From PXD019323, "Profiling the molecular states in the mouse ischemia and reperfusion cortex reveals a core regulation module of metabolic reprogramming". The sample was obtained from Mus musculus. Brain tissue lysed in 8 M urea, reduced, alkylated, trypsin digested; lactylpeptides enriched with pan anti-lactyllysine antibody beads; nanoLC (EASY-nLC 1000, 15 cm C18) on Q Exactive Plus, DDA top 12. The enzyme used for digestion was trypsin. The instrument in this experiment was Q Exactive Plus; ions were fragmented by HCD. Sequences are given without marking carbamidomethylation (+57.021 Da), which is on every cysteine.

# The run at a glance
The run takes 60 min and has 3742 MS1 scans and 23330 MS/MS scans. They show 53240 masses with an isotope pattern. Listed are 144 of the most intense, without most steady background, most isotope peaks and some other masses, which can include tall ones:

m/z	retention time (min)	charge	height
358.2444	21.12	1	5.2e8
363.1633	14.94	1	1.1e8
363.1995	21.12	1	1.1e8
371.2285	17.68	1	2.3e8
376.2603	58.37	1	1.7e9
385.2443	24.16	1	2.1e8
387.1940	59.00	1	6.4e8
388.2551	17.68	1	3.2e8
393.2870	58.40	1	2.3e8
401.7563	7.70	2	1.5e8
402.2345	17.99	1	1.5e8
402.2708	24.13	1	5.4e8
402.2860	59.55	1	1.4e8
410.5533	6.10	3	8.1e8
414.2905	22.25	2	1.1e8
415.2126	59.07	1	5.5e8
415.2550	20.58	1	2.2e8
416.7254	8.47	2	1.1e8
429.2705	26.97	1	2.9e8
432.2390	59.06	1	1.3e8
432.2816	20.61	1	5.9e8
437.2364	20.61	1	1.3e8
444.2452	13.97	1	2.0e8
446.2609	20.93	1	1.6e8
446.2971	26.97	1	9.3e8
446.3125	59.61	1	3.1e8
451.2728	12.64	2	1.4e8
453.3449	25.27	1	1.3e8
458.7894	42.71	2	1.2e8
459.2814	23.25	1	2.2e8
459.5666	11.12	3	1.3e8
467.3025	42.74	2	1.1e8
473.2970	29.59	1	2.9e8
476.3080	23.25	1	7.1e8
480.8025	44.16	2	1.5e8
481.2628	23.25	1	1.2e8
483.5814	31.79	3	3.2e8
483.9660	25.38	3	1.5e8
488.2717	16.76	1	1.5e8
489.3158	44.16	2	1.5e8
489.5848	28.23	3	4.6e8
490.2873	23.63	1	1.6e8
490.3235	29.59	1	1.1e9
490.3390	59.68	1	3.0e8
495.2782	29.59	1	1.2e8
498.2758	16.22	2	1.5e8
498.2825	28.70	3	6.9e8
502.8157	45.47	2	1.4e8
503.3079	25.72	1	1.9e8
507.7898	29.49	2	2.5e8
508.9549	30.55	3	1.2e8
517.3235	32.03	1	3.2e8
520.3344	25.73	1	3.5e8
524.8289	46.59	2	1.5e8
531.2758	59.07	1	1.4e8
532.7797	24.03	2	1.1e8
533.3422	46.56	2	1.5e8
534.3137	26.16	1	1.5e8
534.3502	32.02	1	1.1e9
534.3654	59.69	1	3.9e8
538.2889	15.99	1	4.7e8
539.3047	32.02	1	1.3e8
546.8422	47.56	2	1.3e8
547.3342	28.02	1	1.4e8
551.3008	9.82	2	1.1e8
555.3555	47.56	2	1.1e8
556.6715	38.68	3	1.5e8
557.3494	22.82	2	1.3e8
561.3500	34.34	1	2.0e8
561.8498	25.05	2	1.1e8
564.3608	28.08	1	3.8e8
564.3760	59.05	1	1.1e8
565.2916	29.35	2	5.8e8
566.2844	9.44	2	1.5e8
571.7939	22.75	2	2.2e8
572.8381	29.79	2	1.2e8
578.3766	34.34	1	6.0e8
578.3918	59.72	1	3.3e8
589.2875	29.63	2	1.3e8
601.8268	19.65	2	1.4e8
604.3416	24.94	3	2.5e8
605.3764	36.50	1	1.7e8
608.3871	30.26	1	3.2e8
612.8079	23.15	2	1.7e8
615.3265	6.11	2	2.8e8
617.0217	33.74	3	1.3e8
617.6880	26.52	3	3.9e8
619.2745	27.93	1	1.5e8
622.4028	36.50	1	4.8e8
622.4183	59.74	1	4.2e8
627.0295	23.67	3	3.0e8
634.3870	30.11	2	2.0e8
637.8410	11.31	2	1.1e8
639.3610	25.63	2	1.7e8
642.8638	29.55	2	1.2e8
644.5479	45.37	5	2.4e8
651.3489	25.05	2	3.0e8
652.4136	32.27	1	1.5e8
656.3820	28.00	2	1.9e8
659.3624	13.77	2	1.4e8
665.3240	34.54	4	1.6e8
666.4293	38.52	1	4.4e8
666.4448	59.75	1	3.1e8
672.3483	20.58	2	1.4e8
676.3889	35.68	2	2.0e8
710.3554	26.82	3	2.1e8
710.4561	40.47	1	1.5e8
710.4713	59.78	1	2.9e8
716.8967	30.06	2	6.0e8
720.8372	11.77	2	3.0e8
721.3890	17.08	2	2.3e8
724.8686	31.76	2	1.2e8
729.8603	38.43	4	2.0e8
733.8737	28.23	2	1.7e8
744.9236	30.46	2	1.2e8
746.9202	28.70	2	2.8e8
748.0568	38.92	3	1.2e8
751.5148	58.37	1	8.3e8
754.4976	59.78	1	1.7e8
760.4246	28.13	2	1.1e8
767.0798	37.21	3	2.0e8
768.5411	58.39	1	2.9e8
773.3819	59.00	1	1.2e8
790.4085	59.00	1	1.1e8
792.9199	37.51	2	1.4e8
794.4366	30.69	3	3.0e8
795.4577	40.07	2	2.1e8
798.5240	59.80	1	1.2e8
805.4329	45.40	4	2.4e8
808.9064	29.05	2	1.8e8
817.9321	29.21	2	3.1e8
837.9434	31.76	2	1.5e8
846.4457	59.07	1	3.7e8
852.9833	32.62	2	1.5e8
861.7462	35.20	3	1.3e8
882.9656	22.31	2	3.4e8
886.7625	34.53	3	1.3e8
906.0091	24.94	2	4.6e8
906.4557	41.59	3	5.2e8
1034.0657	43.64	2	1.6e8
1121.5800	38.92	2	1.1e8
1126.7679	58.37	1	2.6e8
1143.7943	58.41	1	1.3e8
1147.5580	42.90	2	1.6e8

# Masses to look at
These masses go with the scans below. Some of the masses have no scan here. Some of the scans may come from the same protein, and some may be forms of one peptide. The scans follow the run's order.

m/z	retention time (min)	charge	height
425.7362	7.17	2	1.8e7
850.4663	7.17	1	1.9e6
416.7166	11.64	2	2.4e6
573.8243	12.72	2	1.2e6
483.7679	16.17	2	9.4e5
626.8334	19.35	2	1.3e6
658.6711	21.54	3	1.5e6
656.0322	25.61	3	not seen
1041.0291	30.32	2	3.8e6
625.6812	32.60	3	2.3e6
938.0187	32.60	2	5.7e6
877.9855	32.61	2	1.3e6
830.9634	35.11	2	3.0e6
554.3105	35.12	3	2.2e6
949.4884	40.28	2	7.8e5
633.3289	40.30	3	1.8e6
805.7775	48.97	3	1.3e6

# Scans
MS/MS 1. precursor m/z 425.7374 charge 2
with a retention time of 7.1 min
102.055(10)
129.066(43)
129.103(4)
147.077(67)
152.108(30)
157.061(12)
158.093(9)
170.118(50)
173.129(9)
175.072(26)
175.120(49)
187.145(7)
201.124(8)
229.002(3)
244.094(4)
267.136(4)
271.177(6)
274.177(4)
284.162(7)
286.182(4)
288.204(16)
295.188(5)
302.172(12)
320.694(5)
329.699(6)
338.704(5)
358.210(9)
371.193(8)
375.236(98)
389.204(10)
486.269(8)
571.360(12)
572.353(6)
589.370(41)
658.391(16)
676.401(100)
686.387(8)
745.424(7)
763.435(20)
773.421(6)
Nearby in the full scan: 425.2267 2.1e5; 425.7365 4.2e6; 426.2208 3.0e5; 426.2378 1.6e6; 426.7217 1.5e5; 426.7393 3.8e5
Top candidate: SSSK(hib)SLR
Estimated probability: 0.90
Source protein: NADH dehydrogenase [ubiquinone] 1 alpha subcomplex subunit 9, mitochondrial (Ndufa9, Q9DC69)
Fragment ions:
- a2, 147.077
- b2-H2O, 157.061
- y1-NH3, 158.093
- int. SL-CO, 173.129
- b2, 175.072
- y1, 175.120
- int. SL, 201.124
- b3-H2O, 244.094
- y2-NH3, 271.177
- int. SK(hib)-CO, 274.177
- int. SK(hib)-H2O, 284.162
- y4-H2O(2+), 286.182
- y2, 288.204
- y4(2+), 295.188
- int. SK(hib), 302.172
- y5-H2O(2+), 329.699
- y5(2+), 338.704
- y3-NH3, 358.210
- int. SSK(hib)-H2O, 371.193
- y3, 375.236
- int. SSK(hib), 389.204
- y4-H2O, 571.360
- y4, 589.370
- y5-H2O, 658.391
- y5, 676.401
- y6-H2O, 745.424
- y6, 763.435

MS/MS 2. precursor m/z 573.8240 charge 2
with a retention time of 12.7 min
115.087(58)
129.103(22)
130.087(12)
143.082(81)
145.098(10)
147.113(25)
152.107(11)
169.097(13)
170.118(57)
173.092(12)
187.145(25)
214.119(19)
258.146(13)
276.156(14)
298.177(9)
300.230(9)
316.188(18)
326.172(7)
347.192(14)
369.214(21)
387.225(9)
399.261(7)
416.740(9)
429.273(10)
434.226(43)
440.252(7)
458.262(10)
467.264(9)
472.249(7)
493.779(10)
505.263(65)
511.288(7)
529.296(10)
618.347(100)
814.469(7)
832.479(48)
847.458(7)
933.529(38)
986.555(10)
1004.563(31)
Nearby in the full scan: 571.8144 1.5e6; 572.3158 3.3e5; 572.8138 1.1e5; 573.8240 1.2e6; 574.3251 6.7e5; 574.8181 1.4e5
Top candidate: AAATK(hib)LASAEK
Estimated probability: 0.90
Source protein: Rho GTPase-activating protein 35 (Arhgap35, Q91YM2)
Fragment ions:
- a2, 115.087
- y1-H2O, 129.103
- y1-NH3, 130.087
- b2, 143.082
- int. AT-CO, 145.098
- y1, 147.113
- int. AT, 173.092
- b3, 214.119
- y2-H2O, 258.146
- y2, 276.156
- int. TK(hib)-H2O, 298.177
- int. TK(hib), 316.188
- y3, 347.192
- int. ATK(hib)-H2O, 369.214
- int. ATK(hib), 387.225
- int. K(hib)LA, 399.261
- y7(2+), 416.740
- int. TK(hib)L, 429.273
- y4, 434.226
- y8-H2O(2+), 458.262
- y8(2+), 467.264
- y9-H2O(2+), 493.779
- y5, 505.263
- b5-H2O, 511.288
- b5, 529.296
- y6, 618.347
- y7-H2O, 814.469
- y7, 832.479
- y8, 933.529
- y9-H2O, 986.555
- y9, 1004.563

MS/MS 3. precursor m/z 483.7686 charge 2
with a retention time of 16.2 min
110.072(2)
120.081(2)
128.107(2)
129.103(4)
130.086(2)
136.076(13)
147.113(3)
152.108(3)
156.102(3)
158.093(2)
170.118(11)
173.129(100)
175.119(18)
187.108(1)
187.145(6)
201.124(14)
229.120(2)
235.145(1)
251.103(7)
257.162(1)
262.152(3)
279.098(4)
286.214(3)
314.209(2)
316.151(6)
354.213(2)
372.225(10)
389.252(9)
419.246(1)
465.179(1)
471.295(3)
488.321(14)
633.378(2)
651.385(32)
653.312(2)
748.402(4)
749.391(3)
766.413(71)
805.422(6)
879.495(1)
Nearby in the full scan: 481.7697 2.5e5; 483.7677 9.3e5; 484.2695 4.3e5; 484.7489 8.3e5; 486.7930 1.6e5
Top candidate: SLDYVK(hib)R
Estimated probability: 0.90
Source protein: LanC-like protein 2 (Lancl2, Q9JJK2)
Fragment ions:
- immonium Y, 136.076
- y1-NH3, 158.093
- a2, 173.129
- y1, 175.119
- b2, 201.124
- int. LD, 229.120
- int. DY-CO, 251.103
- int. DY, 279.098
- int. VK(hib)-CO, 286.214
- int. VK(hib), 314.209
- b3, 316.151
- y2-NH3, 372.225
- y2, 389.252
- y3-NH3, 471.295
- y3, 488.321
- y4-H2O, 633.378
- y4, 651.385
- y5-H2O, 748.402
- y5-NH3, 749.391
- y5, 766.413
- y6, 879.495

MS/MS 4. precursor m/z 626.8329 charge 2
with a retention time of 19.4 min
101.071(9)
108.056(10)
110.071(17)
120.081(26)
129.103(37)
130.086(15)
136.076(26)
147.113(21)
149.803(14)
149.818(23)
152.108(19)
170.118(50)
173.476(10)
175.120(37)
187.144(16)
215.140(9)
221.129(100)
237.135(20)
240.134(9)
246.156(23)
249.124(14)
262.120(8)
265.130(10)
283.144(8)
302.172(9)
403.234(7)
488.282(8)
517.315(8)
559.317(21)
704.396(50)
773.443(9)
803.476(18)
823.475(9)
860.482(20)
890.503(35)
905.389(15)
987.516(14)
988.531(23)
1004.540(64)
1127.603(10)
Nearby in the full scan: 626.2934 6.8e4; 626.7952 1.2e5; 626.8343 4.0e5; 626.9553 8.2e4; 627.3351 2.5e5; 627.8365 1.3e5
Top candidate: TFNSVSK(hib)IDR
Estimated probability: 0.90
Source protein: Gamma-aminobutyric acid receptor subunit alpha-1 (Gabra1, P62812) (or a close relative)
Fragment ions:
- immonium F, 120.081
- y1, 175.120
- a2, 221.129
- b2, 249.124
- int. FN, 262.120
- int. SK(hib), 302.172
- y3, 403.234
- y5, 704.396
- y7, 890.503
- y8-NH3, 987.516
- y8, 1004.540

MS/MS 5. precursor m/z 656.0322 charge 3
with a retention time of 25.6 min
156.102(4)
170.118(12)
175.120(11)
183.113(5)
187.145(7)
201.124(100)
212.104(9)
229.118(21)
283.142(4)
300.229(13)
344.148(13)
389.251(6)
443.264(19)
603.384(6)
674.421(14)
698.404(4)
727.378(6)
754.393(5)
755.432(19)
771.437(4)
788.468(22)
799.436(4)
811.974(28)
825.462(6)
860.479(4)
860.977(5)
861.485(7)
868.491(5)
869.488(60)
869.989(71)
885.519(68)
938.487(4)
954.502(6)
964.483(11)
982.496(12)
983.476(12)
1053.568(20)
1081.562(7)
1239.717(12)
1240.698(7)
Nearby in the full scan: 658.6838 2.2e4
Top candidate: DLDINRPGTVPNAK(hib)TLR
Estimated probability: 0.90
Source protein: Protein NDRG4 (Ndrg4, Q8BTG7)
Fragment ions:
- y1, 175.120
- a2, 201.124
- int. PN, 212.104
- b2, 229.118
- int. PNA, 283.142
- b3, 344.148
- y3, 389.251
- y7(2+), 443.264
- y4, 603.384
- y5, 674.421
- y12(2+), 698.404
- b6, 727.378
- y13(2+), 755.432
- y6-NH3, 771.437
- y6, 788.468
- y14(2+), 811.974
- y15-H2O(2+), 860.479
- y15-NH3(2+), 860.977
- y15-NH3(2+) M+1, 861.485
- y7-NH3, 868.491
- y15(2+), 869.488
- y15(2+) M+1, 869.989
- y7, 885.519
- a9, 954.502
- b9-H2O, 964.483
- b9, 982.496
- a10, 1053.568
- b10, 1081.562
- y11, 1239.717

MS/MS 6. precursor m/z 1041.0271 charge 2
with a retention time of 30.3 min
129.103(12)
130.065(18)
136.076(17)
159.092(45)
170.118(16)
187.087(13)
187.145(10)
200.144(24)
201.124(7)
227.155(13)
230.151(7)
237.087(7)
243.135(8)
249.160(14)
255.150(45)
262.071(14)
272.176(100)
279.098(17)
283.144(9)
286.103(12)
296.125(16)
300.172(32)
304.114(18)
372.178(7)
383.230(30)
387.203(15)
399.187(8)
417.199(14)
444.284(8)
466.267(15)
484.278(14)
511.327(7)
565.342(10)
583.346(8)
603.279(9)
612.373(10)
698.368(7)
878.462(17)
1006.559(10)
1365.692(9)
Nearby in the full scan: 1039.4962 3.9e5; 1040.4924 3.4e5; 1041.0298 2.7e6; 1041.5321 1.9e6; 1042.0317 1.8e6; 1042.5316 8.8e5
Top candidate: WLSSEIEETKPAK(hib)TVNY
Estimated probability: 0.40
Source protein: NADH dehydrogenase [ubiquinone] 1 alpha subcomplex subunit 9, mitochondrial (Ndufa9, Q9DC69), if the peptide is right
Fragment ions:
- immonium Y, 136.076
- immonium W, 159.092
- int. LS, 201.124
- int. TK, 230.151
- int. EI, 243.135
- a2, 272.176
- y2-NH3, 279.098
- int. SSE-H2O, 286.103
- y2, 296.125
- b2, 300.172
- int. SSE, 304.114
- int. EIE, 372.178
- int. PAK(hib), 383.230
- b3, 387.203
- int. LSSE, 417.199
- int. PAK(hib)T, 484.278
- int. KPAK(hib), 511.327
- int. PAK(hib)TV, 583.346
- b5, 603.279
- y7, 878.462
- y8, 1006.559
- y11, 1365.692

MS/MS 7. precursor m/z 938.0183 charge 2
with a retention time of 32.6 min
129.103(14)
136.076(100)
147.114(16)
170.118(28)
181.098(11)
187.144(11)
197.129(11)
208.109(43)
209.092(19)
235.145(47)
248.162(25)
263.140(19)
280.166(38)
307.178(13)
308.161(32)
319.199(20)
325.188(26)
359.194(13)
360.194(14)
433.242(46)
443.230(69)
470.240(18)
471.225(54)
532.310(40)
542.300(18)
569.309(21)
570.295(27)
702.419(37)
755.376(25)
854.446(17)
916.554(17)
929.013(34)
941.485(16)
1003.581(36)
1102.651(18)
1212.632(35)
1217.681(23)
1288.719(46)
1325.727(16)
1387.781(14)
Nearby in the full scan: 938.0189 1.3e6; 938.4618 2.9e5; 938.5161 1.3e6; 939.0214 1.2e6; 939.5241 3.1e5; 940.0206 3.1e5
Top candidate: QPVYVADVSK(hib)GIVNATK
Estimated probability: 0.90
Source protein: NADH dehydrogenase [ubiquinone] 1 alpha subcomplex subunit 9, mitochondrial (Ndufa9, Q9DC69)
Fragment ions:
- y1-H2O, 129.103
- immonium Y, 136.076
- y1, 147.114
- int. PV, 197.129
- b2-H2O, 208.109
- b2-NH3, 209.092
- int. VY-CO, 235.145
- y2, 248.162
- int. VY, 263.140
- b3-H2O, 307.178
- b3-NH3, 308.161
- y3, 319.199
- b3, 325.188
- int. SK(hib)G, 359.194
- int. PVY, 360.194
- y4, 433.242
- b4-H2O, 470.240
- b4-NH3, 471.225
- y5, 532.310
- b5-H2O, 569.309
- b5-NH3, 570.295
- y7, 702.419
- b7-H2O, 755.376
- b8-H2O, 854.446
- y8, 916.554
- parent-H2O(2+), 929.013
- b9-H2O, 941.485
- y9, 1003.581
- y10, 1102.651
- b11-H2O, 1212.632
- y11, 1217.681
- y12, 1288.719
- b12-H2O, 1325.727
- y13, 1387.781

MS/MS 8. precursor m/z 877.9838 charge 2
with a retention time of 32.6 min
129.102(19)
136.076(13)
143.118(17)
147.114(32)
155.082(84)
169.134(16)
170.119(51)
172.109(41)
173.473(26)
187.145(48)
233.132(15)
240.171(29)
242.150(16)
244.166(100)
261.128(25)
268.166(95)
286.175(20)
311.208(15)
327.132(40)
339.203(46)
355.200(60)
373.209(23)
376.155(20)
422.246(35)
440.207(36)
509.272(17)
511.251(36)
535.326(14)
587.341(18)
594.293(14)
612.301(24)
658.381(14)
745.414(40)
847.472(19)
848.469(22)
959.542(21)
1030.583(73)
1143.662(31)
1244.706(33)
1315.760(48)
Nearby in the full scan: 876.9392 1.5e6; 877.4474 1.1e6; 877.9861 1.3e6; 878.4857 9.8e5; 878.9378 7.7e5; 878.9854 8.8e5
Top candidate: GDPGLATIAK(hib)SATIEPK
Estimated probability: 0.90
Source protein: Gamma-aminobutyric acid receptor subunit alpha-1 (Gabra1, P62812)
Fragment ions:
- y1-H2O, 129.102
- y1, 147.114
- int. PG, 155.082
- int. GLA, 242.150
- y2, 244.166
- int. PGL, 268.166
- int. AK(hib), 286.175
- b4, 327.132
- int. PGLA, 339.203
- y3-H2O, 355.200
- y3, 373.209
- b6, 511.251
- y5, 587.341
- b7-H2O, 594.293
- b7, 612.301
- y6, 658.381
- y7, 745.414
- y8, 959.542
- y9, 1030.583
- y10, 1143.662
- y11, 1244.706
- y12, 1315.760

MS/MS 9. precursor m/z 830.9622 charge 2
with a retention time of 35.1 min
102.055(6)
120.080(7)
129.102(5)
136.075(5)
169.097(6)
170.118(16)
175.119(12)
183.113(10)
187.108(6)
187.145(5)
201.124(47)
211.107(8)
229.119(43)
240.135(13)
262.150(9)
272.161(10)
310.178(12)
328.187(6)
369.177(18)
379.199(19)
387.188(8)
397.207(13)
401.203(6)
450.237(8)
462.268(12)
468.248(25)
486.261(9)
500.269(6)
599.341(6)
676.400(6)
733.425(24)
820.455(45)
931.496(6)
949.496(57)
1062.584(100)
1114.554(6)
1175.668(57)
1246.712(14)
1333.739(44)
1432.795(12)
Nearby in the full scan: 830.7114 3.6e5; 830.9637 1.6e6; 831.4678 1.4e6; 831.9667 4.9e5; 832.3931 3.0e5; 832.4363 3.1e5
Top candidate: EVVSAIIESGK(hib)SLSR
Estimated probability: 0.90
Source protein: LanC-like protein 2 (Lancl2, Q9JJK2)
Fragment ions:
- a1, 102.055
- int. VS-H2O, 169.097
- y1, 175.119
- int. VS, 187.108
- a2, 201.124
- b2-H2O, 211.107
- b2, 229.119
- y2, 262.150
- int. GK(hib), 272.161
- b3-H2O, 310.178
- b3, 328.187
- int. IESG, 387.188
- b4-H2O, 397.207
- y4, 462.268
- b5-H2O, 468.248
- b5, 486.261
- b6, 599.341
- y5, 676.400
- y6, 733.425
- y7, 820.455
- y8-H2O, 931.496
- y8, 949.496
- y9, 1062.584
- y10, 1175.668
- y11, 1246.712
- y12, 1333.739
- y13, 1432.795

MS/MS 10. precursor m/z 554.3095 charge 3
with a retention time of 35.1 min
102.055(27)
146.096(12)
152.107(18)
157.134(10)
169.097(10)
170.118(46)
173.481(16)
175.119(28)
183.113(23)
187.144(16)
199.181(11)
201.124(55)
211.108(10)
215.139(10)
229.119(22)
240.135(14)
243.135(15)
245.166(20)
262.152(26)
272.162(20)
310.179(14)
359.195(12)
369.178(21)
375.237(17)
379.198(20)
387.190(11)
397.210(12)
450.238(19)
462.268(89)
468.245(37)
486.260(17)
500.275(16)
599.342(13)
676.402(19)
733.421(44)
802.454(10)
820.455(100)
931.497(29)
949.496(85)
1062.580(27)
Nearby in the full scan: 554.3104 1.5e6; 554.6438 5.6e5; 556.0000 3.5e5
The same neutral mass as scan 9, in a different charge state and at about the same time. Recurring here: scan 9's y1, y2, y4, y5, y6, y7, y8 and y9.
Top candidate: EVVSAIIESGK(hib)SLSR
Estimated probability: 0.90
Source protein: LanC-like protein 2 (Lancl2, Q9JJK2)
Fragment ions:
- a1, 102.055
- y1, 175.119
- a2, 201.124
- b2-H2O, 211.108
- int. IE-CO, 215.139
- b2, 229.119
- int. IE, 243.135
- y2, 262.152
- int. GK(hib), 272.162
- b3-H2O, 310.179
- int. SGK(hib), 359.195
- y3, 375.237
- int. IESG, 387.190
- b4-H2O, 397.210
- y4, 462.268
- b5-H2O, 468.245
- b5, 486.260
- b6, 599.342
- y5, 676.402
- y6, 733.421
- y7, 820.455
- y8, 949.496
- y9, 1062.580

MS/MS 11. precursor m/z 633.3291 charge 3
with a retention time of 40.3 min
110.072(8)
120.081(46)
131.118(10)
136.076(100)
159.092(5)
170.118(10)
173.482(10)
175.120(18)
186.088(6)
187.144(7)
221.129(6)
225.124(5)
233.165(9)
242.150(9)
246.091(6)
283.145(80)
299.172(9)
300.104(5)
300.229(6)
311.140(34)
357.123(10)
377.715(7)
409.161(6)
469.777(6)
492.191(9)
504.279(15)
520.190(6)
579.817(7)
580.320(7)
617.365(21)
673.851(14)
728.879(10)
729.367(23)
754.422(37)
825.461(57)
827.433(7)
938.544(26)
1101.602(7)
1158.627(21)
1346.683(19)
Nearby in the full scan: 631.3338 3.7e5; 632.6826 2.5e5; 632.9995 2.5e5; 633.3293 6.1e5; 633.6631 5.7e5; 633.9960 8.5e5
Top candidate: YFLQGMGYIAHLK(hib)DR
Estimated probability: 0.90
Source protein: Protein NDRG4 (Ndrg4, Q8BTG7)
Fragment ions:
- immonium H, 110.072
- immonium F, 120.081
- immonium Y, 136.076
- y1, 175.120
- int. QG, 186.088
- int. LQ, 242.150
- int. GMG, 246.091
- a2, 283.145
- int. LQG, 299.172
- b2, 311.140
- y5(2+), 377.715
- y7(2+), 469.777
- y3, 504.279
- y9(2+), 579.817
- y9(2+) M+1, 580.320
- y4, 617.365
- y11(2+), 673.851
- y12-H2O(2+), 728.879
- y12-NH3(2+), 729.367
- y5, 754.422
- y6, 825.461
- y7, 938.544
- y8, 1101.602
- y9, 1158.627
- y11, 1346.683

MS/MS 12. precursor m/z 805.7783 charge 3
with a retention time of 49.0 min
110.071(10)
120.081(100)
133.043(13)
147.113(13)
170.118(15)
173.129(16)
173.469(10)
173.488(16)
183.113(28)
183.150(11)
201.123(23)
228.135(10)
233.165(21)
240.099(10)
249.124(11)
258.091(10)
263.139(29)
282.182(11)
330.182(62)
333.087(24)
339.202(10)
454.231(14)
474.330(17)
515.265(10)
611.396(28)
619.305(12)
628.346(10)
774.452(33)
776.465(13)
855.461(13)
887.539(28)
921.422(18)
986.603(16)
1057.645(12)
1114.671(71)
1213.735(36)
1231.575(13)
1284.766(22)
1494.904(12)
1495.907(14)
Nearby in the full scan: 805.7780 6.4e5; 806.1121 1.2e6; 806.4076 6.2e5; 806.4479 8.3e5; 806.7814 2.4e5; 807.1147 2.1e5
Top candidate: VTFLCGDAGPLAVGAVIYHK(hib)LK
Estimated probability: 0.90
Source protein: LanC-like protein 2 (Lancl2, Q9JJK2)
Fragment ions:
- immonium H, 110.071
- immonium F, 120.081
- immonium C(cam), 133.043
- y1, 147.113
- a2, 173.129
- b2-H2O, 183.113
- b2, 201.123
- int. AVG, 228.135
- int. TF, 249.124
- int. PLA, 282.182
- b3-H2O, 330.182
- int. CGD, 333.087
- int. AGPL, 339.202
- y3, 474.330
- int. YHK(hib), 515.265
- y4, 611.396
- int. IYHK(hib), 628.346
- y5, 774.452
- y14(2+), 776.465
- y6, 887.539
- b9, 921.422
- y7, 986.603
- y8, 1057.645
- y9, 1114.671
- y10, 1213.735
- y11, 1284.766
- y13, 1494.904
- y13 M+1, 1495.907

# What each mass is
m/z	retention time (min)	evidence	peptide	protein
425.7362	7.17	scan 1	SSSK(hib)SLR	Ndufa9
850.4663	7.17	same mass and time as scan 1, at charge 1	SSSK(hib)SLR	Ndufa9
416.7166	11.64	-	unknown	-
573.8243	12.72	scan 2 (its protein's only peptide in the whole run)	AAATK(hib)LASAEK	Arhgap35 (rests on one peptide)
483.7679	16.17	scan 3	SLDYVK(hib)R	Lancl2
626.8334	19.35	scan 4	TFNSVSK(hib)IDR	Gabra1 (or a close relative)
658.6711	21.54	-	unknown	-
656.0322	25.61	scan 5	DLDINRPGTVPNAK(hib)TLR	Ndrg4
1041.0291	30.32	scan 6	WLSSEIEETKPAK(hib)TVNY (only a guess)	Ndufa9, if the peptide is right
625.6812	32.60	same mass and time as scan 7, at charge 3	QPVYVADVSK(hib)GIVNATK	Ndufa9
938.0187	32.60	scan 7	QPVYVADVSK(hib)GIVNATK	Ndufa9
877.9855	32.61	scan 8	GDPGLATIAK(hib)SATIEPK	Gabra1
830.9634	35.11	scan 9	EVVSAIIESGK(hib)SLSR	Lancl2
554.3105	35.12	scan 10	EVVSAIIESGK(hib)SLSR	Lancl2
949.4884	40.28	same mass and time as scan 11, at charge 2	YFLQGMGYIAHLK(hib)DR	Ndrg4
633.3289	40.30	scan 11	YFLQGMGYIAHLK(hib)DR	Ndrg4
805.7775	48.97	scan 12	VTFLCGDAGPLAVGAVIYHK(hib)LK	Lancl2

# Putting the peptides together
- Scans 1 and 7: 2 peptides of NADH dehydrogenase [ubiquinone] 1 alpha subcomplex subunit 9, mitochondrial (Ndufa9, Q9DC69). These scans cover residues 176-182 and 238-254 of its 377 residues. Scan 6 may belong here too.
- Scans 3, 9, 10 and 12: 3 peptides of LanC-like protein 2 (Lancl2, Q9JJK2). These scans cover residues 129-135, 145-166 and 226-240 of its 450 residues.
- Scans 4 and 8: 2 peptides of Gamma-aminobutyric acid receptor subunit alpha-1 (Gabra1, P62812). These scans cover residues 381-397 and 411-420 of its 455 residues. 1 of the peptides could also come from a close relative.
- Scans 5 and 11: 2 peptides of Protein NDRG4 (Ndrg4, Q8BTG7). These scans cover residues 210-226 and 281-295 of its 352 residues.